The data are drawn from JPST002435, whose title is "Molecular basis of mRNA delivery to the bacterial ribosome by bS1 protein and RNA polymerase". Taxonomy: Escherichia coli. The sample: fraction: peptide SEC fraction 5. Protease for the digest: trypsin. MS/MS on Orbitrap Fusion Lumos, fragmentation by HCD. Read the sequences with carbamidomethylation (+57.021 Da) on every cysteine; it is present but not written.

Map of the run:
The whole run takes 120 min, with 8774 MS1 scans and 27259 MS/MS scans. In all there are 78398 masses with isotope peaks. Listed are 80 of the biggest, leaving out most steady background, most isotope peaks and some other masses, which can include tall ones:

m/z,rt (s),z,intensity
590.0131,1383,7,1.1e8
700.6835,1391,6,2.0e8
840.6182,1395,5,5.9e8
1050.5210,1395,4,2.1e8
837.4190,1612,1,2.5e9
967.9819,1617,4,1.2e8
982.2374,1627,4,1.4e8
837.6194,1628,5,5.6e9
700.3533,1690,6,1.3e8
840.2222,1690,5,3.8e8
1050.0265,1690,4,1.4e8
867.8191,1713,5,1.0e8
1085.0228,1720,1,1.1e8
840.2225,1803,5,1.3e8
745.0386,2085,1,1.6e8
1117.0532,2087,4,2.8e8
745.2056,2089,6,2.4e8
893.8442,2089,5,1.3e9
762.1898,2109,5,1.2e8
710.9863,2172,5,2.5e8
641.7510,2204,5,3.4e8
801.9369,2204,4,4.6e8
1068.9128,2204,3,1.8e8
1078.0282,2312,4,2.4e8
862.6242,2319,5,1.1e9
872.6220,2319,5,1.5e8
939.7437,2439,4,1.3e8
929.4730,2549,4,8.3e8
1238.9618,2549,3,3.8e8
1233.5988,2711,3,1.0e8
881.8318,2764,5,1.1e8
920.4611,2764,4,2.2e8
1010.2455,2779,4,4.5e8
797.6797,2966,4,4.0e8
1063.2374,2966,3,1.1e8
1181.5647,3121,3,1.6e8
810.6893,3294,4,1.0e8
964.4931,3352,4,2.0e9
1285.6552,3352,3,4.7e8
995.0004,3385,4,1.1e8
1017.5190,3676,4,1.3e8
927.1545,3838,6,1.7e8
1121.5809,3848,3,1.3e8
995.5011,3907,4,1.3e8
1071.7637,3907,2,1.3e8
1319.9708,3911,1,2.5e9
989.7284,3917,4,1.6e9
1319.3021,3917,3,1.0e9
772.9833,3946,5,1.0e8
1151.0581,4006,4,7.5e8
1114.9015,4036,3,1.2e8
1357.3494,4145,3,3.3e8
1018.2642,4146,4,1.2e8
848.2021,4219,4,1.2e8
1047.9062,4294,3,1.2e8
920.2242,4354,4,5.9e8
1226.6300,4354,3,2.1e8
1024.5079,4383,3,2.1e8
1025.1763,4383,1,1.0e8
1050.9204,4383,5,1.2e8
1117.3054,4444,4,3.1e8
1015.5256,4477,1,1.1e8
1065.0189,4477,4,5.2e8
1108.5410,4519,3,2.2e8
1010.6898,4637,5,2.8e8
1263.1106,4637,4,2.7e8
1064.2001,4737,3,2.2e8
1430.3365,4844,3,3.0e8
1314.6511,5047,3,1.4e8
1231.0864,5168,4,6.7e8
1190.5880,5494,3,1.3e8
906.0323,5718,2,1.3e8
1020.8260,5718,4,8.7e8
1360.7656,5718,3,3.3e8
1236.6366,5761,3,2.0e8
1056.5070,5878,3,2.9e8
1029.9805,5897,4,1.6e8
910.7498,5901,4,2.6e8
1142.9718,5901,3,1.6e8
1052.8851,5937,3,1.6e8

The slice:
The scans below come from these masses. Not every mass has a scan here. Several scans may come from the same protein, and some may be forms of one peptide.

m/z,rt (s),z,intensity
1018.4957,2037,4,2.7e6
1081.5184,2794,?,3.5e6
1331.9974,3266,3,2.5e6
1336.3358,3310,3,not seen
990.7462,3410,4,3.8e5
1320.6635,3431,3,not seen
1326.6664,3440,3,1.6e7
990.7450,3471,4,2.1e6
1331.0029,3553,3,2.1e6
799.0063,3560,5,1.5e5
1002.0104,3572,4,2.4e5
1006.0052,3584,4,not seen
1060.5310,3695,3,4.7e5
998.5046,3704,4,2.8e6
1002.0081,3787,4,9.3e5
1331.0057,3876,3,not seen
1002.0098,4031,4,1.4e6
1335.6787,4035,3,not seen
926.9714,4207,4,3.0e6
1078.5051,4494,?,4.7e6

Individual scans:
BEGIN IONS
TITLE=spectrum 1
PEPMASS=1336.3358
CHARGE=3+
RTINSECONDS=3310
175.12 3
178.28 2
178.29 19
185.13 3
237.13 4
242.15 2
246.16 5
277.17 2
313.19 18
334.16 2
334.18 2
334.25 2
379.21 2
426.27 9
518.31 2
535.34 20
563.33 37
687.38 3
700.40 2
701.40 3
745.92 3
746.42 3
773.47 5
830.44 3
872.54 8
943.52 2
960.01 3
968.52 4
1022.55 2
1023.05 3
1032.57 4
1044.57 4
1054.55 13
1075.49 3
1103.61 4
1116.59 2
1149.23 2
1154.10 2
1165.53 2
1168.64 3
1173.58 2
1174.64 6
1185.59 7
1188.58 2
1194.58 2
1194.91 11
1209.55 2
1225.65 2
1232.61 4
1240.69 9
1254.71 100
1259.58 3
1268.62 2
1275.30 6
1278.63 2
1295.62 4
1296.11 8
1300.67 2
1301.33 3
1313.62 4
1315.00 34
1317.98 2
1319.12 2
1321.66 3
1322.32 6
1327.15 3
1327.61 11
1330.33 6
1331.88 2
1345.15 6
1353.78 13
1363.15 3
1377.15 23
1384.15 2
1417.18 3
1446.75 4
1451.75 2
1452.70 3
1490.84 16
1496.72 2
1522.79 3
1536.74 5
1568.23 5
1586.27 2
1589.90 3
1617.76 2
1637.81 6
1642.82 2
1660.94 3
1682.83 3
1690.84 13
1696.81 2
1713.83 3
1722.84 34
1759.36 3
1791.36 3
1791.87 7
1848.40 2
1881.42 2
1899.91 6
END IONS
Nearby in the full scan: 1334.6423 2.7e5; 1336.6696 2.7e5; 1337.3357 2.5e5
Annotation: y1 = 175.12, y2 = 246.16, y6 = 687.38, y7 = 830.44, y8 = 943.52, y9 = 1044.57, y11 = 1254.71, y12 = 1353.78, y13 = 1490.84, y13²⁺ = 745.92, y14 = 1589.90, y15 = 1660.94, y17²⁺ = 968.52, y19²⁺ = 1054.55, y21²⁺ = 1185.59, y23²⁺ = 1278.63, y25²⁺ = 1417.18, y26²⁺ = 1452.70, y28²⁺ = 1568.23, y29²⁺ = 1617.76, y31²⁺ = 1722.84, y32²⁺ = 1791.36, b2 = 185.13, b3 = 313.19, b4 = 426.27, b5 = 563.33, b7 = 773.47, b8 = 872.54, b9 = 1032.57, b10 = 1103.61, b11 = 1174.64, b13 = 1451.75, b14 = 1522.79, b15 = 1637.81, b17 = 1899.91, b22²⁺ = 1209.55, b24²⁺ = 1327.61, b25²⁺ = 1377.15, b34²⁺ = 1881.42, y17-NH3²⁺ = 960.01, y19-CH4SO²⁺ = 1022.55, y24-NH3²⁺ = 1327.15, y31-CH4SO²⁺ = 1690.84, y31-H2O²⁺ = 1713.83, y32-CH4SO²⁺ = 1759.36, b21-NH3²⁺ = 1165.53, a5 = 535.34, parent-CH4SO³⁺ = 1315.00, parent-H2O³⁺ = 1330.33, int VH = 237.13, int IQ = 242.15, int QLH = 379.21, y13²⁺ 13C = 746.42, y19-CH4SO²⁺ 13C = 1023.05, y32²⁺ 13C = 1791.87
Best hit: AIQLHPLVCAAYNADFDGDQM[Oxidation]AVHVPLTLE[Methyl]AQLEAR
Estimated confidence: weak, 55%
Competing matches: AIQLHPLVCAAYNADFDGDQM[Oxidation]AVHVPLTLEAQLE[Methyl]AR (very weak, 30%); anything else (very weak, 15%)
Too few site-determining ions to place the modification firmly.
From: DNA-directed RNA polymerase subunit beta' (rpoC, P0A8T8)

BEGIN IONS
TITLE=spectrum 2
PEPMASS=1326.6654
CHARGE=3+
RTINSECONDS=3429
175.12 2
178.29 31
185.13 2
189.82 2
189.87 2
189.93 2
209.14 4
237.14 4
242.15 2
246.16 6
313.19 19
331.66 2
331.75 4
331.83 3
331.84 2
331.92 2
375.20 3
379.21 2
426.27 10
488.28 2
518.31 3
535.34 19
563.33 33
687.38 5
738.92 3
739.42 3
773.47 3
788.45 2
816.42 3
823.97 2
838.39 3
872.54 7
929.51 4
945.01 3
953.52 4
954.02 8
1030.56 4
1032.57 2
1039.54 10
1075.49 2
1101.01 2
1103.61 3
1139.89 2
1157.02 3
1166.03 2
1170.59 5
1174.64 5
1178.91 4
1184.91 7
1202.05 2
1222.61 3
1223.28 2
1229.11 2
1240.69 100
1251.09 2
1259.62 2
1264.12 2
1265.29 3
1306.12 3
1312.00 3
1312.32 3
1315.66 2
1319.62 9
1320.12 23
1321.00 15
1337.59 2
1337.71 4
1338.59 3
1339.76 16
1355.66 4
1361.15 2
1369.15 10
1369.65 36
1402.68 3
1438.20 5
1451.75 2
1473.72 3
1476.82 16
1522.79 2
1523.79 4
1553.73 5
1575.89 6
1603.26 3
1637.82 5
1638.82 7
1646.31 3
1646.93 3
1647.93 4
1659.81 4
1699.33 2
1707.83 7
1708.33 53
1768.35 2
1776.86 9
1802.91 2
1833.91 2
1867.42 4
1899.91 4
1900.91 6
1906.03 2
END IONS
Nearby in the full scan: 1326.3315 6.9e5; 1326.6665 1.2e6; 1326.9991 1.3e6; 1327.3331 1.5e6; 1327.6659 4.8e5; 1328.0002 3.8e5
Annotation: no assignments
Best hit: not identified

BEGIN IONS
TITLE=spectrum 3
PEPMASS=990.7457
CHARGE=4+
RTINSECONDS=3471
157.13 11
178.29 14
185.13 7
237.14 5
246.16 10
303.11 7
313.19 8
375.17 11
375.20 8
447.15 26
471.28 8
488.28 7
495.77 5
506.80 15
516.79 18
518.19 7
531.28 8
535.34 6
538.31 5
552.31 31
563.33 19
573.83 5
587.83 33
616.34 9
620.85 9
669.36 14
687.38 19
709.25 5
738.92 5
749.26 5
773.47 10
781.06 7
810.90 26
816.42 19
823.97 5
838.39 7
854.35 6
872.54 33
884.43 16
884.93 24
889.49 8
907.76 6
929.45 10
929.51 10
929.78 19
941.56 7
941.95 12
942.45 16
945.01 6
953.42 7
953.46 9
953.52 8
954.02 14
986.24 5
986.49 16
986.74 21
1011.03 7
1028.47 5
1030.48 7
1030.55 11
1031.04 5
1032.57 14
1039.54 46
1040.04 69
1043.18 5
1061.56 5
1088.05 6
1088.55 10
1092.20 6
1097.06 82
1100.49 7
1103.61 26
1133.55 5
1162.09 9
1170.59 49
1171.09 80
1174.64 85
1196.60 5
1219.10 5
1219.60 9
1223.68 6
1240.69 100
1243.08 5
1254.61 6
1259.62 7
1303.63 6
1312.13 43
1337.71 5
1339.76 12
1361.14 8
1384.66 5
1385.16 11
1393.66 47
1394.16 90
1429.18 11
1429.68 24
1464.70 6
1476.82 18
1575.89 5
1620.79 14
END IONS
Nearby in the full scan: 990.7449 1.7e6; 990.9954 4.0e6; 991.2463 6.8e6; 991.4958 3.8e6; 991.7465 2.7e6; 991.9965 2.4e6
Annotation: y2 = 246.16, y3 = 375.20, y4 = 488.28, y5 = 616.34, y6 = 687.38, y7 = 816.42, y8 = 929.51, y9 = 1030.55, y11 = 1240.69, y11²⁺ = 620.85, y12 = 1339.76, y13 = 1476.82, y13²⁺ = 738.92, y14 = 1575.89, y15²⁺ = 823.97, y16²⁺ = 889.49, y17²⁺ = 953.52, y18²⁺ = 1011.03, y19²⁺ = 1039.54, y20²⁺ = 1097.06, y21²⁺ = 1170.59, y24²⁺ = 1312.13, y25²⁺ = 1393.66, y25³⁺ = 929.45, y26²⁺ = 1429.18, y27²⁺ = 1464.70, b2 = 185.13, b3 = 313.19, b5 = 563.33, b7 = 773.47, b8 = 872.54, b9 = 1032.57, b9²⁺ = 516.79, b10 = 1103.61, b10²⁺ = 552.31, b11 = 1174.64, b11²⁺ = 587.83, b12 = 1337.71, b12²⁺ = 669.36, b15 = 1620.79, b15²⁺ = 810.90, b16²⁺ = 884.43, b17²⁺ = 941.95, y17-NH3²⁺ = 945.01, y19-NH3²⁺ = 1031.04, y20-H2O²⁺ = 1088.05, y20-NH3²⁺ = 1088.55, y21-NH3²⁺ = 1162.09, y22-H2O²⁺ = 1219.10, y22-NH3²⁺ = 1219.60, y23-H2O²⁺ = 1254.61, y24-NH3²⁺ = 1303.63, y25-H2O²⁺ = 1384.66, y25-NH3²⁺ = 1385.16, a2 = 157.13, a5 = 535.34, parent-H2O⁴⁺ = 986.24, parent-NH3⁴⁺ = 986.49, int VH = 237.14, int CAA = 303.11, int YN[Ammonia-loss]AD = 447.15, b16²⁺ 13C = 884.93, y25³⁺ 13C = 929.78, b17²⁺ 13C = 942.45, y17²⁺ 13C = 954.02, parent-NH3⁴⁺ 13C = 986.74, y19²⁺ 13C = 1040.04, y21²⁺ 13C = 1171.09, y25²⁺ 13C = 1394.16, y26²⁺ 13C = 1429.68
Best hit: AIQLHPLVCAAYN[Ammonia-loss]ADFDGDQMAVHVPLTLEAQLEAR
Estimated confidence: moderate, 70%
Competing matches: anything else (very weak, 30%)
From: DNA-directed RNA polymerase subunit beta' (rpoC, P0A8T8), if the peptide is right

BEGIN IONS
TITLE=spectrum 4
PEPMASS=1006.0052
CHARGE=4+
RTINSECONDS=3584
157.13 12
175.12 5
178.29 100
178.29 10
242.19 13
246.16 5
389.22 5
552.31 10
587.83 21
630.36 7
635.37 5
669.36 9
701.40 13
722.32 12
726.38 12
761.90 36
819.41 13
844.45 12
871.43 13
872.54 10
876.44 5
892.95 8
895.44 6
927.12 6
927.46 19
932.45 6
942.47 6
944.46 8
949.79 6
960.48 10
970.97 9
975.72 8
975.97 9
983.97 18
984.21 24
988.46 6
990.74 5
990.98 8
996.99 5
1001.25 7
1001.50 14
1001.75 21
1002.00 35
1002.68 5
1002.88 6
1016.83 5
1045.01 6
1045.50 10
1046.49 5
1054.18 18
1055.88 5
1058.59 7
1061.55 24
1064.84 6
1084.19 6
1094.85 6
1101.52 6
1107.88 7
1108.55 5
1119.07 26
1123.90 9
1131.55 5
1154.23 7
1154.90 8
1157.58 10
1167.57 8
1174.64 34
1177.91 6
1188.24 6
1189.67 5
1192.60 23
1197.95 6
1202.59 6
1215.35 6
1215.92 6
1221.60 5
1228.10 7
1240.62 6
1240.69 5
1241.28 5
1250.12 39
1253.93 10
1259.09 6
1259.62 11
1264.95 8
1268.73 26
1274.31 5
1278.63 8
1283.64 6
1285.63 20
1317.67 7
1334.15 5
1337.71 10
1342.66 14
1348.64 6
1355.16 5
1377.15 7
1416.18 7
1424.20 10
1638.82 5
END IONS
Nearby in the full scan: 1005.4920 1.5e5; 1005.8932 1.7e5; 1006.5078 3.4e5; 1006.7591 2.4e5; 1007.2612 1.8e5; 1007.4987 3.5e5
Annotation: y1 = 175.12, y2 = 246.16, y3 = 389.22, y5 = 630.36, y6 = 701.40, y7 = 844.45, y9 = 1058.59, y11 = 1268.73, y19²⁺ = 1061.55, y20²⁺ = 1119.07, y21²⁺ = 1192.60, y22²⁺ = 1250.12, y23²⁺ = 1285.63, y24²⁺ = 1342.66, y24³⁺ = 895.44, y25²⁺ = 1424.20, y25³⁺ = 949.79, b8 = 872.54, b10²⁺ = 552.31, b11 = 1174.64, b11²⁺ = 587.83, b12 = 1337.71, b12²⁺ = 669.36, b13²⁺ = 726.38, b14²⁺ = 761.90, b15²⁺ = 819.41, b16²⁺ = 892.95, b23²⁺ = 1259.09, b25²⁺ = 1377.15, y24-NH3²⁺ = 1334.15, a2 = 157.13, parent-H2O⁴⁺ = 1001.50, parent-NH3⁴⁺ = 1001.75, parent-NH3⁴⁺ 13C = 1002.00
Best hit: AIQLHPLVCAAYNADFDGDQM[Oxidation]AVHVPLTLE[Methyl]AQLE[Methyl]AR
Estimated confidence: strong, 90%
Competing matches: none
From: DNA-directed RNA polymerase subunit beta' (rpoC, P0A8T8)

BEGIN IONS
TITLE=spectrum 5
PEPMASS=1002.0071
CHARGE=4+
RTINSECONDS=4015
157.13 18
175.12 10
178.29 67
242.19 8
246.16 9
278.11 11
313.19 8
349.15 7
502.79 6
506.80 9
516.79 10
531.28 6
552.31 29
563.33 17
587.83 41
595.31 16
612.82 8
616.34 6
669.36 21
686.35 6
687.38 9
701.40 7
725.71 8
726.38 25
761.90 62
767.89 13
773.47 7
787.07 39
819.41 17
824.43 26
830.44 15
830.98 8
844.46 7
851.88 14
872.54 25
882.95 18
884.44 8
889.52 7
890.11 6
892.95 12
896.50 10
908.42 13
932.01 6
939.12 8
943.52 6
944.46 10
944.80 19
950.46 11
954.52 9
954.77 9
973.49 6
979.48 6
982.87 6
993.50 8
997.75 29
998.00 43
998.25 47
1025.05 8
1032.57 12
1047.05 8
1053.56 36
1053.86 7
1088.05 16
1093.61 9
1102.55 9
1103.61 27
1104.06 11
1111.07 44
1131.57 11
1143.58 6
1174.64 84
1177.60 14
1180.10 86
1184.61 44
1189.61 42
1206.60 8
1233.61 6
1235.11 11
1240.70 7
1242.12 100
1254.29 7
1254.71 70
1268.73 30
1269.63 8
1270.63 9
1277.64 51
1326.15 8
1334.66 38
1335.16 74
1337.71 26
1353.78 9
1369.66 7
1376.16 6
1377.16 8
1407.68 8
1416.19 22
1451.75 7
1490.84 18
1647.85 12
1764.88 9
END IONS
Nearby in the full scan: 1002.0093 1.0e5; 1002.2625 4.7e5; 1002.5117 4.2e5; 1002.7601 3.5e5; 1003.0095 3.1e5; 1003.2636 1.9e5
Annotation: no assignments
Best hit: no reliable match

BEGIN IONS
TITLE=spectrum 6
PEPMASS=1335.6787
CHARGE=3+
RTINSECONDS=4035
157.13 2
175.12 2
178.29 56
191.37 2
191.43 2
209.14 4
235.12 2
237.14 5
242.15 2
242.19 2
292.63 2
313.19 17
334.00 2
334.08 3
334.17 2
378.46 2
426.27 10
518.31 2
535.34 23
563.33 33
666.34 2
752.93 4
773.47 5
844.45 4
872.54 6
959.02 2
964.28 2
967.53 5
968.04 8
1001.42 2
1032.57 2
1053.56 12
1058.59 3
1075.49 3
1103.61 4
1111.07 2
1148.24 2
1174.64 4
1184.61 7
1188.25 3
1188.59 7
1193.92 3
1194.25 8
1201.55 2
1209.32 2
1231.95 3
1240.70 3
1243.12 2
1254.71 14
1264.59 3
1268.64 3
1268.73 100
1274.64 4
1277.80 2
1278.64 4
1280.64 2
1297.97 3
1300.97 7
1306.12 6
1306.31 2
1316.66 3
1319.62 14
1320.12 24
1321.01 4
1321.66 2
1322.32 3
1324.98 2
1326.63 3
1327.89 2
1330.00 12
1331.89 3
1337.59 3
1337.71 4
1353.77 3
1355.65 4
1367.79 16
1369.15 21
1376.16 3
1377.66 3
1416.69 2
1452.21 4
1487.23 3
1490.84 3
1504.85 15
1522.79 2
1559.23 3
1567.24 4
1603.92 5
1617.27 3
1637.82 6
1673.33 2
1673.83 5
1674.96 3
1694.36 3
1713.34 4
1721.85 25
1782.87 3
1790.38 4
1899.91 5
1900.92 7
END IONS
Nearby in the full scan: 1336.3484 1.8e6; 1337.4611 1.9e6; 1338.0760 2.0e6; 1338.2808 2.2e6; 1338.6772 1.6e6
Compared with scan 4, the neutral mass is about 15.98 Da lighter. Recurring here: that scan's b8, b11, b12, y1, y7, y9 and y11. Moved by the same mass, divided by the ion's charge: scan 4's b25²⁺ to 1369.15, y19²⁺ to 1053.56, y20²⁺ to 1111.07, y21²⁺ to 1184.61.
Annotation: y1 = 175.12, y7 = 844.45, y9 = 1058.59, y11 = 1268.73, y12 = 1367.79, y13 = 1504.85, y13²⁺ = 752.93, y14 = 1603.92, y15 = 1674.96, y17²⁺ = 967.53, y19²⁺ = 1053.56, y20²⁺ = 1111.07, y21²⁺ = 1184.61, y27²⁺ = 1487.23, y28²⁺ = 1567.24, y30²⁺ = 1673.33, y31²⁺ = 1721.85, y32²⁺ = 1790.38, b3 = 313.19, b4 = 426.27, b5 = 563.33, b7 = 773.47, b8 = 872.54, b9 = 1032.57, b10 = 1103.61, b11 = 1174.64, b12 = 1337.71, b14 = 1522.79, b15 = 1637.82, b17 = 1899.91, b22²⁺ = 1201.55, b24²⁺ = 1319.62, b25²⁺ = 1369.15, y17-NH3²⁺ = 959.02, y23-H2O²⁺ = 1268.64, y31-NH3²⁺ = 1713.34, a2 = 157.13, a5 = 535.34, parent-NH3³⁺ = 1330.00, int VH-CO = 209.14, int HP = 235.12, int VH = 237.14, int IQ = 242.15, y17²⁺ 13C = 968.04, b24²⁺ 13C = 1320.12, y30²⁺ 13C = 1673.83, b17 13C = 1900.92
Best hit: AIQLHPLVCAAYNADFDGDQMAVHVPLTLE[Methyl]AQLE[Methyl]AR
Estimated confidence: moderate, 80%
Competing matches: anything else (very weak, 20%)
From: DNA-directed RNA polymerase subunit beta' (rpoC, P0A8T8), if the peptide is right

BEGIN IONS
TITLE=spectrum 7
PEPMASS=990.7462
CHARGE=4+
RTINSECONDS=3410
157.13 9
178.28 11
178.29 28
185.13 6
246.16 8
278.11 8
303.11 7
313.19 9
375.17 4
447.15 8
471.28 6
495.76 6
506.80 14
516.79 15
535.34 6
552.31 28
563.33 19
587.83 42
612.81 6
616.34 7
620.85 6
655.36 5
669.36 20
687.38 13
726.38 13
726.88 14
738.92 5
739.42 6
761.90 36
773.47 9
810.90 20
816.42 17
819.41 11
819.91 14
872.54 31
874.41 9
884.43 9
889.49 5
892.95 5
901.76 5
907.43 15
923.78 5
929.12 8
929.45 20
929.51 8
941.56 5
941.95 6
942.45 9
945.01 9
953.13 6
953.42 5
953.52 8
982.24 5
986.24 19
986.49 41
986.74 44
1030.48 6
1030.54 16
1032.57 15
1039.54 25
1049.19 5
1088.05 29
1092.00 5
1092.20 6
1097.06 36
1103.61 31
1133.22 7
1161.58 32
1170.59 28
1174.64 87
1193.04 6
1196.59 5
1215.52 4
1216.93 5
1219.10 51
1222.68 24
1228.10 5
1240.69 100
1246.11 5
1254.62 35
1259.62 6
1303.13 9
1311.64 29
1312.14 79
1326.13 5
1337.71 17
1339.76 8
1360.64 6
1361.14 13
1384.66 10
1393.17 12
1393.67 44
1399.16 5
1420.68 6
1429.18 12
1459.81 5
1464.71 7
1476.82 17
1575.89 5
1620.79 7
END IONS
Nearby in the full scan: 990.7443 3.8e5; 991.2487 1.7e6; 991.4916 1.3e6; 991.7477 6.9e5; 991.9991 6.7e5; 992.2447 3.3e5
Compared with scan 4, this peptide measures about 61.04 Da lighter. Recurring here: scan 4's b8, b10²⁺, b11, b11²⁺, b12, b12²⁺ and y2. Shifted by that mass, divided by the ion's charge: that scan's y24²⁺ to 1312.14, y25²⁺ to 1393.67, y25³⁺ to 929.45.
Annotation: y2 = 246.16, y5 = 616.34, y6 = 687.38, y7 = 816.42, y8 = 929.51, y11 = 1240.69, y11²⁺ = 620.85, y12 = 1339.76, y13 = 1476.82, y13²⁺ = 738.92, y14 = 1575.89, y16²⁺ = 889.49, y17²⁺ = 953.52, y19²⁺ = 1039.54, y20²⁺ = 1097.06, y21²⁺ = 1170.59, y22²⁺ = 1228.10, y24²⁺ = 1312.14, y25²⁺ = 1393.67, y25³⁺ = 929.45, y26²⁺ = 1429.18, y26³⁺ = 953.13, y27²⁺ = 1464.71, y31³⁺ = 1133.22, b2 = 185.13, b3 = 313.19, b5 = 563.33, b7 = 773.47, b8 = 872.54, b9 = 1032.57, b9²⁺ = 516.79, b10 = 1103.61, b10²⁺ = 552.31, b11 = 1174.64, b11²⁺ = 587.83, b12 = 1337.71, b12²⁺ = 669.36, b15 = 1620.79, b15²⁺ = 810.90, b16²⁺ = 884.43, b17²⁺ = 941.95, b20²⁺ = 1092.00, b22²⁺ = 1193.04, b24³⁺ = 874.41, b25²⁺ = 1360.64, b25³⁺ = 907.43, y11-H2O = 1222.68, y17-NH3²⁺ = 945.01, y20-H2O²⁺ = 1088.05, y21-H2O²⁺ = 1161.58, y22-H2O²⁺ = 1219.10, y23-H2O²⁺ = 1254.62, y24-H2O²⁺ = 1303.13, y25-H2O²⁺ = 1384.66, y26-NH3²⁺ = 1420.68, a2 = 157.13, a5 = 535.34, parent-H2O⁴⁺ = 986.24, parent-NH3⁴⁺ = 986.49, int CAA = 303.11, int YN[Ammonia-loss]AD = 447.15, y13²⁺ 13C = 739.42, b17²⁺ 13C = 942.45, parent-NH3⁴⁺ 13C = 986.74, b25²⁺ 13C = 1361.14
Best hit: AIQLHPLVCAAYN[Ammonia-loss]ADFDGDQMAVHVPLTLEAQLEAR
Estimated confidence: weak, 50%
Competing matches: anything else (weak, 50%)
From: DNA-directed RNA polymerase subunit beta' (rpoC, P0A8T8), if the peptide is right

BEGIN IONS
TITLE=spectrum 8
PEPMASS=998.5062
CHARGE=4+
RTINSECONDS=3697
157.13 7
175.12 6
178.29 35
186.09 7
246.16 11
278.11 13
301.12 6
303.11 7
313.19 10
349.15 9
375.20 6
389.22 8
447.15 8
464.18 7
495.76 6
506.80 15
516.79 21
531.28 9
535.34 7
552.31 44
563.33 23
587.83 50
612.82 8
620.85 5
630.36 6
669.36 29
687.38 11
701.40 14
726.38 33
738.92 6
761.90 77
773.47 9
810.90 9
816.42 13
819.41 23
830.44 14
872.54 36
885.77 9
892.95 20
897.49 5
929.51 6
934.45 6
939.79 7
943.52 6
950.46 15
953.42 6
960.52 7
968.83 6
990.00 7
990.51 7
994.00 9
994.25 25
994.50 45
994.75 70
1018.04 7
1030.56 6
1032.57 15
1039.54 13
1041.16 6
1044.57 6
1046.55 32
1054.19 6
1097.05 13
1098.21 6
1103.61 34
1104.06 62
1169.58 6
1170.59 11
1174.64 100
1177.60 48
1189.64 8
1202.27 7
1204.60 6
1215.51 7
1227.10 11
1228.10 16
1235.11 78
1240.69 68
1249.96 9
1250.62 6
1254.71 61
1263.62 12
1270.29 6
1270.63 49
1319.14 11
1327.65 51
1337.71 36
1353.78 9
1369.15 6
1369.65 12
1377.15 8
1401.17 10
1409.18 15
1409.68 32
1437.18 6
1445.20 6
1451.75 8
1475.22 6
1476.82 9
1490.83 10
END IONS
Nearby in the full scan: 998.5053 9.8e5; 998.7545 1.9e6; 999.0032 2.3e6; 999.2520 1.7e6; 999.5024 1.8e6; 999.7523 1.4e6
Relative to scan 4, this peptide measures about 30.00 Da lighter. Recurring here: that scan's b14²⁺, b15²⁺, b16²⁺, y1, y2, y3, y5 and y6. Moved by the same mass, divided by the ion's charge: scan 4's y19²⁺ to 1046.55, y20²⁺ to 1104.06, y21²⁺ to 1177.60, y22²⁺ to 1235.11, y23²⁺ to 1270.63.
Annotation: y1 = 175.12, y2 = 246.16, y3 = 389.22, y5 = 630.36, y6 = 701.40, y7 = 830.44, y8 = 943.52, y9 = 1044.57, y11 = 1254.71, y12 = 1353.78, y13 = 1490.83, y17²⁺ = 960.52, y18²⁺ = 1018.04, y19²⁺ = 1046.55, y20²⁺ = 1104.06, y21²⁺ = 1177.60, y22²⁺ = 1235.11, y23²⁺ = 1270.63, y24²⁺ = 1327.65, y25²⁺ = 1409.18, y25³⁺ = 939.79, b3 = 313.19, b5 = 563.33, b7 = 773.47, b8 = 872.54, b9 = 1032.57, b9²⁺ = 516.79, b10 = 1103.61, b10²⁺ = 552.31, b11 = 1174.64, b11²⁺ = 587.83, b12 = 1337.71, b12²⁺ = 669.36, b13 = 1451.75, b13²⁺ = 726.38, b14²⁺ = 761.90, b15²⁺ = 819.41, b16²⁺ = 892.95, b17²⁺ = 950.46, b25²⁺ = 1369.15, y24-NH3²⁺ = 1319.14, b15-NH3²⁺ = 810.90, a2 = 157.13, a5 = 535.34, parent-H2O⁴⁺ = 994.00, parent-NH3⁴⁺ = 994.25, int NA = 186.09, int YN = 278.11, int NAD = 301.12, int CAA = 303.11, int AYN = 349.15, int YNAD = 464.18, parent-NH3⁴⁺ 13C = 994.50, parent-NH3⁴⁺ 13C2 = 994.75, b25²⁺ 13C = 1369.65, y25²⁺ 13C = 1409.68
Best hit: AIQLHPLVCAAYNADFDGDQMAVHVPLTLEAQLE[Methyl]AR
Estimated confidence: moderate, 80%
Competing matches: anything else (very weak, 20%)
From: DNA-directed RNA polymerase subunit beta' (rpoC, P0A8T8), if the peptide is right

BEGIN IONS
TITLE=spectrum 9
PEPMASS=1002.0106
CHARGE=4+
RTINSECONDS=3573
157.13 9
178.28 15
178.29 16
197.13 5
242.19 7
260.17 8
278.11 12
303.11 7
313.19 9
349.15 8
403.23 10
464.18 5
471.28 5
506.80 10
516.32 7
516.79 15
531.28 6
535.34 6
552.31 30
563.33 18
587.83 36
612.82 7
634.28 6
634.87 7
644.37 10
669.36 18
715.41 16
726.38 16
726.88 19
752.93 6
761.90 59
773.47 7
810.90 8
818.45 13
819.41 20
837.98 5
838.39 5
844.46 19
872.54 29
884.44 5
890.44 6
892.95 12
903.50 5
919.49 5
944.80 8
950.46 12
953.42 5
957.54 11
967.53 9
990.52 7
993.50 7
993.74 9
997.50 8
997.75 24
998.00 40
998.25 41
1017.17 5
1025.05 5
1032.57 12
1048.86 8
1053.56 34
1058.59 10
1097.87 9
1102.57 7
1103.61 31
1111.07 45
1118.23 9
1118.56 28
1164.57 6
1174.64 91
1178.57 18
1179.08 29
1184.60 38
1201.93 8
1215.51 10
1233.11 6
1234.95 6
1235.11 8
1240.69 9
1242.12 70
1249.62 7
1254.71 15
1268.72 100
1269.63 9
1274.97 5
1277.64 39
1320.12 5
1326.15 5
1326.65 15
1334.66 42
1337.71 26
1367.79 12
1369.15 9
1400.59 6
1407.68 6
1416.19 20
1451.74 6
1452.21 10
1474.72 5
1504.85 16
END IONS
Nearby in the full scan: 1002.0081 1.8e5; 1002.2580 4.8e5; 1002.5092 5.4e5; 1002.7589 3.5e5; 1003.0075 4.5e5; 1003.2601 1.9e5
Compared with scan 4, the neutral mass is about 15.98 Da lighter. The peaks in common include that scan's b12²⁺, b13²⁺, b14²⁺, b15²⁺, b16²⁺, y7, y9 and y11. Shifted by that mass, divided by the ion's charge: scan 4's b25²⁺ to 1369.15, y19²⁺ to 1053.56, y20²⁺ to 1111.07, y21²⁺ to 1184.60, y22²⁺ to 1242.12.
Annotation: y2 = 260.17, y3 = 403.23, y4 = 516.32, y5 = 644.37, y6 = 715.41, y7 = 844.46, y8 = 957.54, y9 = 1058.59, y11 = 1268.72, y11²⁺ = 634.87, y12 = 1367.79, y13 = 1504.85, y13²⁺ = 752.93, y15²⁺ = 837.98, y16²⁺ = 903.50, y17²⁺ = 967.53, y18²⁺ = 1025.05, y19²⁺ = 1053.56, y20²⁺ = 1111.07, y21²⁺ = 1184.60, y22²⁺ = 1242.12, y23²⁺ = 1277.64, y24²⁺ = 1334.66, y25²⁺ = 1416.19, b3 = 313.19, b5 = 563.33, b7 = 773.47, b8 = 872.54, b9 = 1032.57, b9²⁺ = 516.79, b10 = 1103.61, b10²⁺ = 552.31, b11 = 1174.64, b11²⁺ = 587.83, b12 = 1337.71, b12²⁺ = 669.36, b13 = 1451.74, b13²⁺ = 726.38, b14²⁺ = 761.90, b15²⁺ = 819.41, b16²⁺ = 892.95, b17²⁺ = 950.46, b25²⁺ = 1369.15, y20-NH3²⁺ = 1102.57, y22-H2O²⁺ = 1233.11, y24-NH3²⁺ = 1326.15, y25-NH3²⁺ = 1407.68, b15-NH3²⁺ = 810.90, b16-NH3²⁺ = 884.44, a2 = 157.13, a5 = 535.34, parent-H2O⁴⁺ = 997.50, parent-NH3⁴⁺ = 997.75, int VP = 197.13, int YN = 278.11, int CAA = 303.11, int AYN = 349.15, int YNAD = 464.18, b13²⁺ 13C = 726.88, parent-NH3⁴⁺ 13C = 998.00, parent-NH3⁴⁺ 13C2 = 998.25, y24-NH3²⁺ 13C = 1326.65
Best hit: AIQLHPLVCAAYNADFDGDQMAVHVPLTLEAQLE[Methyl]AR[Methyl]
Estimated confidence: strong, 90%
Competing matches: none
From: DNA-directed RNA polymerase subunit beta' (rpoC, P0A8T8)

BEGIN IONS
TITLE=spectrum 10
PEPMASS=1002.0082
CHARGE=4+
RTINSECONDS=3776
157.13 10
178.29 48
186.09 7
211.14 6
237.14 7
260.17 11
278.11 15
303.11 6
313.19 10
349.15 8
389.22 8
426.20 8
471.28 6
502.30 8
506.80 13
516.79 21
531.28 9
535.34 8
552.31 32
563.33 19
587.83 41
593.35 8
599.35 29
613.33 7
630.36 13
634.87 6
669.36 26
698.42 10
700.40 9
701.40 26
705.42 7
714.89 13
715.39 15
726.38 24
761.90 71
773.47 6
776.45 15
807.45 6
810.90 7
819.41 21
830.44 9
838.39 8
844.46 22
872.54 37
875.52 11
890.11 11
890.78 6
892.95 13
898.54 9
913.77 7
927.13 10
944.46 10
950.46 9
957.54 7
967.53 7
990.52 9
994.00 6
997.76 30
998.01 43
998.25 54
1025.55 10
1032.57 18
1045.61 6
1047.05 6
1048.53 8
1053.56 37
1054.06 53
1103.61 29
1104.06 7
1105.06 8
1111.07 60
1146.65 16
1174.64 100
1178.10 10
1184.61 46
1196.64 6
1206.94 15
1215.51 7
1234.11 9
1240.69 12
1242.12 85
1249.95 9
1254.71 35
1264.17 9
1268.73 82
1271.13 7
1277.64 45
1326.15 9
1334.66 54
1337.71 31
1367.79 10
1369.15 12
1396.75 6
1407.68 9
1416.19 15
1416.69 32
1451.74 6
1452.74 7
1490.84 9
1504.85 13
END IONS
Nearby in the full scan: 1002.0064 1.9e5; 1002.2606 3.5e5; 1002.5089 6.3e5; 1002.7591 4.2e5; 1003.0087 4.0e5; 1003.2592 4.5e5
Same precursor as scan 9, but 3 min later. A modification may sit on another residue here, which would move the fragments between the two sites. The peaks in common include scan 9's y17²⁺, y19²⁺, y20²⁺, y21²⁺, y22²⁺, y23²⁺, y24²⁺ and y25²⁺.
Annotation: y3 = 389.22, y4 = 502.30, y5 = 630.36, y6 = 701.40, y7 = 844.46, y8 = 957.54, y11 = 1268.73, y11²⁺ = 634.87, y12 = 1367.79, y13 = 1504.85, y17²⁺ = 967.53, y19²⁺ = 1053.56, y20²⁺ = 1111.07, y21²⁺ = 1184.61, y22²⁺ = 1242.12, y23²⁺ = 1277.64, y24²⁺ = 1334.66, y24³⁺ = 890.11, y25²⁺ = 1416.19, y25³⁺ = 944.46, b3 = 313.19, b5 = 563.33, b7 = 773.47, b8 = 872.54, b9 = 1032.57, b9²⁺ = 516.79, b10 = 1103.61, b10²⁺ = 552.31, b11 = 1174.64, b11²⁺ = 587.83, b12 = 1337.71, b12²⁺ = 669.36, b13 = 1451.74, b13²⁺ = 726.38, b14²⁺ = 761.90, b15²⁺ = 819.41, b16²⁺ = 892.95, b17²⁺ = 950.46, b25²⁺ = 1369.15, y5-NH3 = 613.33, y24-NH3²⁺ = 1326.15, y25-NH3²⁺ = 1407.68, b15-NH3²⁺ = 810.90, a2 = 157.13, a5 = 535.34, a11 = 1146.65, parent-NH3⁴⁺ = 997.76, int NA = 186.09, int PL = 211.14, int VH = 237.14, int YN = 278.11, int CAA = 303.11, int AYN = 349.15, int LTLE[Methyl] = 471.28, parent-NH3⁴⁺ 13C = 998.01, parent-NH3⁴⁺ 13C2 = 998.25, y19²⁺ 13C = 1054.06, y25²⁺ 13C = 1416.69, b13 13C = 1452.74
Best hit: AIQLHPLVCAAYNADFDGDQMAVHVPLTLE[Methyl]AQLE[Methyl]AR
Estimated confidence: moderate, 70%
Competing matches: AIQLHPLVCAAYNADFDGDQMAVHVPLTLE[Methyl]AQLEAR[Methyl] (very weak, 20%)
Too few site-determining ions to place the modification firmly.
From: DNA-directed RNA polymerase subunit beta' (rpoC, P0A8T8)

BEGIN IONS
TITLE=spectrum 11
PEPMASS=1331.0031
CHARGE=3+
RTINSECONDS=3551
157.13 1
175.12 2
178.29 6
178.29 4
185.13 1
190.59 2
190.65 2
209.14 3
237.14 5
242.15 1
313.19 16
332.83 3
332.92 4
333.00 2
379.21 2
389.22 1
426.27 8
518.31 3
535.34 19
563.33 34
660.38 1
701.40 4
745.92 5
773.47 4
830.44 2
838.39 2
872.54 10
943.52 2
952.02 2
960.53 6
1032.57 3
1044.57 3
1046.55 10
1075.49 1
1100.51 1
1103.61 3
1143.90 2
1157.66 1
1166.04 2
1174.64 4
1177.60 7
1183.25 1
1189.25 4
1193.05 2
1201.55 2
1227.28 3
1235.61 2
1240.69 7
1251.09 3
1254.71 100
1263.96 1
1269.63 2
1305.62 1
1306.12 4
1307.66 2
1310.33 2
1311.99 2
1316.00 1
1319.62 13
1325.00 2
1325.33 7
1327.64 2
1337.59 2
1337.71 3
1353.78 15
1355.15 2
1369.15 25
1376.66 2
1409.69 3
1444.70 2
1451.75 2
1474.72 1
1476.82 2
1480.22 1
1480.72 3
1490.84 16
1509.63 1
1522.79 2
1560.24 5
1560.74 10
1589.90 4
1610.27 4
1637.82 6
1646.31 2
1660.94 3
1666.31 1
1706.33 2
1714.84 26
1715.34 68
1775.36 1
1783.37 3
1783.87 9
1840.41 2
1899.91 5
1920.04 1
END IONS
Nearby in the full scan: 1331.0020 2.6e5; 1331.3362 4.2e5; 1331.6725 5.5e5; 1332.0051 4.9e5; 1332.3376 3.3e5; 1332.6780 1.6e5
Relative to scan 9, this peptide measures about 14.03 Da lighter. Shared peaks include that scan's b7, b8, b9, b10, b11, b12, b13 and b25²⁺. Moved by the same mass: scan 9's y3 to 389.22, y6 to 701.40, y7 to 830.44, y8 to 943.52, y9 to 1044.57.
Annotation: y1 = 175.12, y3 = 389.22, y6 = 701.40, y7 = 830.44, y8 = 943.52, y9 = 1044.57, y10 = 1157.66, y11 = 1254.71, y12 = 1353.78, y13 = 1490.84, y13²⁺ = 745.92, y14 = 1589.90, y15 = 1660.94, y17 = 1920.04, y17²⁺ = 960.53, y19²⁺ = 1046.55, y21²⁺ = 1177.60, y24²⁺ = 1327.64, y26²⁺ = 1444.70, y27²⁺ = 1480.22, y28²⁺ = 1560.24, y30²⁺ = 1666.31, y31²⁺ = 1714.84, y32²⁺ = 1783.37, y34³⁺ = 1269.63, b2 = 185.13, b3 = 313.19, b4 = 426.27, b5 = 563.33, b6 = 660.38, b7 = 773.47, b8 = 872.54, b9 = 1032.57, b10 = 1103.61, b11 = 1174.64, b12 = 1337.71, b13 = 1451.75, b14 = 1522.79, b15 = 1637.82, b17 = 1899.91, b20²⁺ = 1100.51, b21²⁺ = 1166.04, b22²⁺ = 1201.55, b23²⁺ = 1251.09, b24²⁺ = 1319.62, b25²⁺ = 1369.15, y17-NH3²⁺ = 952.02, y31-NH3²⁺ = 1706.33, b22-NH3²⁺ = 1193.05, a2 = 157.13, a5 = 535.34, parent-H2O³⁺ = 1325.00, parent-NH3³⁺ = 1325.33, int VH-CO = 209.14, int VH = 237.14, int IQ = 242.15, int QLH = 379.21, y27²⁺ 13C = 1480.72, y28²⁺ 13C = 1560.74, y31²⁺ 13C = 1715.34, y32²⁺ 13C = 1783.87
Best hit: AIQLHPLVCAAYNADFDGDQMAVHVPLTLEAQLE[Methyl]AR
Estimated confidence: strong, 85%
Competing matches: anything else (very weak, 15%)
From: DNA-directed RNA polymerase subunit beta' (rpoC, P0A8T8)

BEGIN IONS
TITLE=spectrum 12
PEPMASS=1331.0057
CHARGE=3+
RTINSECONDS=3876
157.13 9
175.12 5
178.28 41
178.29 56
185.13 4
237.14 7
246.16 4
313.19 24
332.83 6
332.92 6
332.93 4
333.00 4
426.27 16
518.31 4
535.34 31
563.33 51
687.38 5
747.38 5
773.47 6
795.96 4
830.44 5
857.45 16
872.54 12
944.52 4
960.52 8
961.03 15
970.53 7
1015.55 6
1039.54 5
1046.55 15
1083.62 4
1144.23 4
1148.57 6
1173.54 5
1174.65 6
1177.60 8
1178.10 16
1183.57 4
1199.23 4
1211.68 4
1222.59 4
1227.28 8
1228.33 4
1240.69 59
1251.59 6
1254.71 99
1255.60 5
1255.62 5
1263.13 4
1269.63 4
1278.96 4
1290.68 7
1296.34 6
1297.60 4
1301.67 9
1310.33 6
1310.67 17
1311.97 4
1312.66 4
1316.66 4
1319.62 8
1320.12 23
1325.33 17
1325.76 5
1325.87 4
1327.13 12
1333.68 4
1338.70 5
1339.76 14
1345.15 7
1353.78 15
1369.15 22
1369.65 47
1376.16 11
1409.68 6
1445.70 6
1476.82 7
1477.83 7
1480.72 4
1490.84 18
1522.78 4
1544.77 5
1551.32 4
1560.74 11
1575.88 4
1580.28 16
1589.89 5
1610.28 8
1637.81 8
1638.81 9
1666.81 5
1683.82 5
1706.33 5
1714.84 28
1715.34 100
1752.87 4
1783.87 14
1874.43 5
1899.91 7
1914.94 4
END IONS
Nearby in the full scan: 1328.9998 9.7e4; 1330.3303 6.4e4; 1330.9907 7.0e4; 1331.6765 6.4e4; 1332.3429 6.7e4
The same precursor as scan 11, but 5 min later. A modification may sit on another residue here, which would move the fragments between the two sites. The peaks in common include that scan's y12, y13, y14, y17²⁺, y19²⁺, y21²⁺, y31²⁺ and y34³⁺.
Annotation: y1 = 175.12, y2 = 246.16, y6 = 687.38, y7 = 830.44, y11 = 1254.71, y12 = 1353.78, y13 = 1490.84, y14 = 1589.89, y17²⁺ = 960.52, y19²⁺ = 1046.55, y21²⁺ = 1177.60, y31²⁺ = 1714.84, y34³⁺ = 1269.63, b2 = 185.13, b3 = 313.19, b4 = 426.27, b5 = 563.33, b7 = 773.47, b8 = 872.54, b11 = 1174.65, b14 = 1522.78, b15 = 1637.81, b17 = 1899.91, b24²⁺ = 1319.62, b25²⁺ = 1369.15, y31-NH3²⁺ = 1706.33, b9-NH3 = 1015.55, a2 = 157.13, a5 = 535.34, parent-NH3³⁺ = 1325.33, y17²⁺ 13C = 961.03, y21²⁺ 13C = 1178.10, b24²⁺ 13C = 1320.12, b25²⁺ 13C = 1369.65, b15 13C = 1638.81, y31²⁺ 13C = 1715.34
Best hit: AIQLHPLVCAAYNADFDGDQMAVHVPLTLE[Methyl]AQLEAR
Estimated confidence: strong, 85%
Competing matches: anything else (very weak, 15%)
From: DNA-directed RNA polymerase subunit beta' (rpoC, P0A8T8)

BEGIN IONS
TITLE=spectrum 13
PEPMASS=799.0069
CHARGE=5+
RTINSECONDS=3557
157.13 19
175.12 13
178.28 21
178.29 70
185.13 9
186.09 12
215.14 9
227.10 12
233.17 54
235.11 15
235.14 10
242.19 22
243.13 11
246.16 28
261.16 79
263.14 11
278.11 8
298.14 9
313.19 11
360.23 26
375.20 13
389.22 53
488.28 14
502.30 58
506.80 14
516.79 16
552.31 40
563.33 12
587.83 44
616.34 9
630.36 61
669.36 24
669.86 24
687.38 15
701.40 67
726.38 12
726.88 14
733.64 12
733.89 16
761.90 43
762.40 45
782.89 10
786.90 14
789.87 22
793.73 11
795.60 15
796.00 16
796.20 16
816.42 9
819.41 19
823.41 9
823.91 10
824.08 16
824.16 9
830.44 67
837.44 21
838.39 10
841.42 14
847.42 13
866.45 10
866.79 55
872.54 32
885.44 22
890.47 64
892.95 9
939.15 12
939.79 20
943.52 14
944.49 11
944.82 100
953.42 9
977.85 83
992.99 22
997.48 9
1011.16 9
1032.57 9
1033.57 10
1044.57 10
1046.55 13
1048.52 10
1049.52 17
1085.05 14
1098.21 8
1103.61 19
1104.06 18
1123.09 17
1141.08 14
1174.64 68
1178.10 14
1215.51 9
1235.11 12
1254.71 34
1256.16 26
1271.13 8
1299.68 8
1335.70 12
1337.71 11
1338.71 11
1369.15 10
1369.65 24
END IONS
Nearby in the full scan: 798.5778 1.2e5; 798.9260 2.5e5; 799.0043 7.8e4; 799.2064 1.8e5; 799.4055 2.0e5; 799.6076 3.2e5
The same neutral mass as scan 12, in a different charge state, but 5 min earlier. A modification may sit on another residue here, which would move the fragments between the two sites. Recurring here: that scan's b8, b11, b25²⁺, y1, y2, y7, y11 and y19²⁺.
Annotation: y1 = 175.12, y2 = 246.16, y3 = 389.22, y4 = 502.30, y5 = 630.36, y6 = 701.40, y7 = 830.44, y8 = 943.52, y9 = 1044.57, y11 = 1254.71, y19²⁺ = 1046.55, y20²⁺ = 1104.06, y22²⁺ = 1235.11, y23³⁺ = 847.42, y24³⁺ = 885.44, y25³⁺ = 939.79, b2 = 185.13, b3 = 313.19, b5 = 563.33, b8 = 872.54, b9 = 1032.57, b9²⁺ = 516.79, b10 = 1103.61, b10²⁺ = 552.31, b11 = 1174.64, b11²⁺ = 587.83, b12 = 1337.71, b12²⁺ = 669.36, b13²⁺ = 726.38, b14²⁺ = 761.90, b15²⁺ = 819.41, b16²⁺ = 892.95, b25²⁺ = 1369.15, a2 = 157.13, parent-NH3⁵⁺ = 795.60, int NA = 186.09, int LT = 215.14, int AY = 235.11, int LE = 243.13, int YN = 278.11, b12²⁺ 13C = 669.86, b13²⁺ 13C = 726.88, b14²⁺ 13C = 762.40, b9 13C = 1033.57, b12 13C = 1338.71, b25²⁺ 13C = 1369.65
Best hit: AIQLHPLVCAAYNADFDGDQMAVHVPLTLEAQLE[Methyl]AR
Estimated confidence: moderate, 75%
Competing matches: AIQLHPLVCAAYNADFDGDQMAVHVPLTLE[Methyl]AQLEAR (very weak, 10%); anything else (very weak, 15%)
Too few site-determining ions to place the modification firmly.
From: DNA-directed RNA polymerase subunit beta' (rpoC, P0A8T8)

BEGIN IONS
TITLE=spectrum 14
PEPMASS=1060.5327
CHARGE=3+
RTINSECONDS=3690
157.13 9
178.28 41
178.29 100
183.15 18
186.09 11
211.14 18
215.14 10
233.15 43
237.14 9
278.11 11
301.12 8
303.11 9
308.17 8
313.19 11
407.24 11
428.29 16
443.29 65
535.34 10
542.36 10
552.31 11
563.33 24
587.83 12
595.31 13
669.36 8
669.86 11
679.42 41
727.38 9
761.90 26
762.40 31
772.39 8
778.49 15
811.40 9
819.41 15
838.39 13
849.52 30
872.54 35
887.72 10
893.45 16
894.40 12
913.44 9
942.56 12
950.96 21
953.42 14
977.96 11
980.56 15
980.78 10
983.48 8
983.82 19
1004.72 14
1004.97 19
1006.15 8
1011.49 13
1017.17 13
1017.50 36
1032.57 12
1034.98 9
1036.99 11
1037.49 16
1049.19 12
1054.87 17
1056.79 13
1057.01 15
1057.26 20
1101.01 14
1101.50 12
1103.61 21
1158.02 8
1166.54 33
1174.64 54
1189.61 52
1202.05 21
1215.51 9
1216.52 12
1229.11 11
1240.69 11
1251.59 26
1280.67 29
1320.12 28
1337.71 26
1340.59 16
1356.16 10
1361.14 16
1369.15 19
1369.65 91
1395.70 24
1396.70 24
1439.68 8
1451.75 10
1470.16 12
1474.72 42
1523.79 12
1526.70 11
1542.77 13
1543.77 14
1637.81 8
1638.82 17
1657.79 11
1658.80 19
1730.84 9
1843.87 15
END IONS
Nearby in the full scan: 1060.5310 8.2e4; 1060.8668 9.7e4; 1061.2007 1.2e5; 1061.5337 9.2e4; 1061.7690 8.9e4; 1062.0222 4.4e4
Against scan 11, the neutral mass is about 811.41 Da lighter. Recurring here: that scan's b8, b9, b10, b11, b12, b13, b15 and b25²⁺. Shifted by that mass: scan 11's y11 to 443.29 (y4 here), y12 to 542.36 (y5 here), y13 to 679.42 (y6 here), y14 to 778.49 (y7 here), y15 to 849.52 (y8 here).
Annotation: y2 = 233.15, y4 = 443.29, y5 = 542.36, y6 = 679.42, y7 = 778.49, y8 = 849.52, y9 = 980.56, y12 = 1280.67, y13 = 1395.70, y14 = 1542.77, y15 = 1657.79, b3 = 313.19, b5 = 563.33, b8 = 872.54, b9 = 1032.57, b10 = 1103.61, b10²⁺ = 552.31, b11 = 1174.64, b11²⁺ = 587.83, b12 = 1337.71, b12²⁺ = 669.36, b13 = 1451.75, b14²⁺ = 761.90, b15 = 1637.81, b15²⁺ = 819.41, b25²⁺ = 1369.15, y2-H2O = 215.14, y23-H2O²⁺ = 1251.59, a2 = 157.13, a5 = 535.34, int NAD = 301.12, int CAA = 303.11, int AVH = 308.17, int AVHV = 407.24, b12²⁺ 13C = 669.86, b14²⁺ 13C = 762.40, y13 13C = 1396.70, y14 13C = 1543.77, y15 13C = 1658.80
Best hit: AIQLHPLVCAAYNADFDGDQMAVHVPLTL
Estimated confidence: very strong, 99%
Competing matches: none
From: DNA-directed RNA polymerase subunit beta' (rpoC, P0A8T8)

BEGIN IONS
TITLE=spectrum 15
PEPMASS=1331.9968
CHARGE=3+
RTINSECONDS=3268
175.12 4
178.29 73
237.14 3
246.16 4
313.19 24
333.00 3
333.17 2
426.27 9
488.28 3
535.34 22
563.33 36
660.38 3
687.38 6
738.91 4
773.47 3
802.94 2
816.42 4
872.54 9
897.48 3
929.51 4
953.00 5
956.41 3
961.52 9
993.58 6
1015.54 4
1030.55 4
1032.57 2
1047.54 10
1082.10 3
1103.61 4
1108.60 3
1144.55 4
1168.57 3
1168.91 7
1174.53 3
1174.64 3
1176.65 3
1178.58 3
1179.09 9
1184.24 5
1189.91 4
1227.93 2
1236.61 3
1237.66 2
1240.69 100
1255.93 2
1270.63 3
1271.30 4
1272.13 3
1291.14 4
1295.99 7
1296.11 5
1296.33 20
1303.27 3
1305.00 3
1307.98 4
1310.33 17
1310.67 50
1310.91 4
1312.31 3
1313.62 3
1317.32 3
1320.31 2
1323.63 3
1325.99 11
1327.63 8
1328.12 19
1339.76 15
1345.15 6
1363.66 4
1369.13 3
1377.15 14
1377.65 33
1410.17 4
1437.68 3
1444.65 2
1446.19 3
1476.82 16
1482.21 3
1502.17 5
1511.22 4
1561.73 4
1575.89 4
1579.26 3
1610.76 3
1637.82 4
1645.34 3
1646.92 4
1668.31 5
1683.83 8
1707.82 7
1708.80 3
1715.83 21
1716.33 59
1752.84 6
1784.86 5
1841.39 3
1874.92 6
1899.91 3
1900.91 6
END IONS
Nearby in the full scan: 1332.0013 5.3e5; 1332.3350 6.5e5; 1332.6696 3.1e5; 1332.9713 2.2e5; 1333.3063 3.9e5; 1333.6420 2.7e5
Annotation: y1 = 175.12, y2 = 246.16, y4 = 488.28, y6 = 687.38, y7 = 816.42, y8 = 929.51, y9 = 1030.55, y11 = 1240.69, y12 = 1339.76, y13 = 1476.82, y13²⁺ = 738.91, y14 = 1575.89, y15 = 1646.92, y16²⁺ = 897.48, y17²⁺ = 961.52, y19²⁺ = 1047.54, y21²⁺ = 1178.58, y25²⁺ = 1410.17, y29²⁺ = 1610.76, y31²⁺ = 1715.83, y35³⁺ = 1307.98, b3 = 313.19, b4 = 426.27, b5 = 563.33, b6 = 660.38, b7 = 773.47, b8 = 872.54, b9 = 1032.57, b10 = 1103.61, b11 = 1174.64, b15 = 1637.82, b17 = 1899.91, b24²⁺ = 1327.63, b25²⁺ = 1377.15, b27²⁺ = 1482.21, y17-NH3²⁺ = 953.00, y31-CH4SO²⁺ = 1683.83, b9-NH3 = 1015.54, b35-H2O²⁺ = 1900.91, a5 = 535.34, parent-CH4SO³⁺ = 1310.33, parent-NH3³⁺ = 1325.99, int VH = 237.14, y21²⁺ 13C = 1179.09, parent-CH4SO³⁺ 13C = 1310.67, b25²⁺ 13C = 1377.65, y31²⁺ 13C = 1716.33
Best hit: AIQLHPLVCAAYNADFDGDQM[Oxidation]AVHVPLTLEAQLEAR at M+1
Estimated confidence: strong, 85%
Competing matches: anything else (very weak, 15%)
From: DNA-directed RNA polymerase subunit beta' (rpoC, P0A8T8)

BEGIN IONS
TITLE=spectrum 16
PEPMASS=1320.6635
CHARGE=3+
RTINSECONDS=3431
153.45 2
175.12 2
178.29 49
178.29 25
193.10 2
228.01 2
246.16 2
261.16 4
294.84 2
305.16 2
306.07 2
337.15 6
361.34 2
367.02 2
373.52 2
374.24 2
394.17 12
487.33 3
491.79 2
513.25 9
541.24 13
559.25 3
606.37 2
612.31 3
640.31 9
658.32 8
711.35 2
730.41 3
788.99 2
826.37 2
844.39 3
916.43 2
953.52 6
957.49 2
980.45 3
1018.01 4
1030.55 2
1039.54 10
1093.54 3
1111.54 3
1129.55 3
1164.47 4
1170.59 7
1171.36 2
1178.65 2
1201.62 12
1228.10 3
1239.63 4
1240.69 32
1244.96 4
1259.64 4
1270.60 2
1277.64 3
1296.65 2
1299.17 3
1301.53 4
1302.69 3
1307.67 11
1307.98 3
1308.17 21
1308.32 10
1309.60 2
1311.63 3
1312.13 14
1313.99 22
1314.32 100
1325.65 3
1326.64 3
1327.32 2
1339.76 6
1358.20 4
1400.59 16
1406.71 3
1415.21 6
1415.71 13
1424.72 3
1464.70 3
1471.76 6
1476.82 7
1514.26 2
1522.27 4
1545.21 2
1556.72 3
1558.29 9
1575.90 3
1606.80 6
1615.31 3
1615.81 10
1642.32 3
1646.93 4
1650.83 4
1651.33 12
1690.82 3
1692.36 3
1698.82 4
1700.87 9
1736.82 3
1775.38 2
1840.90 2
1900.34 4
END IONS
Annotation: y1 = 175.12, y2 = 246.16, y9 = 1030.55, y11 = 1240.69, y12 = 1339.76, y13 = 1476.82, y14 = 1575.90, y15 = 1646.93, y17²⁺ = 953.52, y19²⁺ = 1039.54, y21²⁺ = 1170.59, y22²⁺ = 1228.10, y24²⁺ = 1312.13, y27²⁺ = 1464.70, y31-NH3²⁺ = 1690.82
Best hit: AIQLHPLVCAAYN[Ammonia-loss]ADFDGDQMAVHVPLTLEAQLEAR
Estimated confidence: weak, 40%
Competing matches: anything else (weak, 60%)
From: DNA-directed RNA polymerase subunit beta' (rpoC, P0A8T8), if the peptide is right

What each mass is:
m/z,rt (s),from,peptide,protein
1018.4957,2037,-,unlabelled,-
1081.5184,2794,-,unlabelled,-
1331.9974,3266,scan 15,AIQLHPLVCAAYNADFDGDQM[Oxidation]AVHVPLTLEAQLEAR at M+1,rpoC
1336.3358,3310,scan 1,AIQLHPLVCAAYNADFDGDQM[Oxidation]AVHVPLTLE[Methyl]AQLEAR (site uncertain),rpoC
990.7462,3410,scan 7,AIQLHPLVCAAYN[Ammonia-loss]ADFDGDQMAVHVPLTLEAQLEAR (uncertain),"rpoC, if the peptide is right"
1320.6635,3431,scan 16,AIQLHPLVCAAYN[Ammonia-loss]ADFDGDQMAVHVPLTLEAQLEAR (only a guess),"rpoC, if the peptide is right"
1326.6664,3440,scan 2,unlabelled,-
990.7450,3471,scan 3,AIQLHPLVCAAYN[Ammonia-loss]ADFDGDQMAVHVPLTLEAQLEAR (uncertain),"rpoC, if the peptide is right"
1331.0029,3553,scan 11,AIQLHPLVCAAYNADFDGDQMAVHVPLTLEAQLE[Methyl]AR,rpoC
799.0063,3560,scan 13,AIQLHPLVCAAYNADFDGDQMAVHVPLTLEAQLE[Methyl]AR (site uncertain),rpoC
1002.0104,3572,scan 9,AIQLHPLVCAAYNADFDGDQMAVHVPLTLEAQLE[Methyl]AR[Methyl],rpoC
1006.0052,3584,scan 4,AIQLHPLVCAAYNADFDGDQM[Oxidation]AVHVPLTLE[Methyl]AQLE[Methyl]AR,rpoC
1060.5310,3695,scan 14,AIQLHPLVCAAYNADFDGDQMAVHVPLTL,rpoC
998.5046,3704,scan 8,AIQLHPLVCAAYNADFDGDQMAVHVPLTLEAQLE[Methyl]AR (uncertain),"rpoC, if the peptide is right"
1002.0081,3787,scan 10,AIQLHPLVCAAYNADFDGDQMAVHVPLTLE[Methyl]AQLE[Methyl]AR (site uncertain),rpoC
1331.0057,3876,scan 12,AIQLHPLVCAAYNADFDGDQMAVHVPLTLE[Methyl]AQLEAR,rpoC
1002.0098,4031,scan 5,unlabelled,-
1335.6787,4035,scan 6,AIQLHPLVCAAYNADFDGDQMAVHVPLTLE[Methyl]AQLE[Methyl]AR (uncertain),"rpoC, if the peptide is right"
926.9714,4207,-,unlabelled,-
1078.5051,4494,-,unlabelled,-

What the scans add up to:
- Scans 1, 4, 9, 10, 11, 12, 13, 14 and 15: 2 peptides of DNA-directed RNA polymerase subunit beta' (rpoC, P0A8T8). These scans cover residues 446-481 of its 1407 residues. Scans 3, 6, 7, 8 and 16 may belong here too.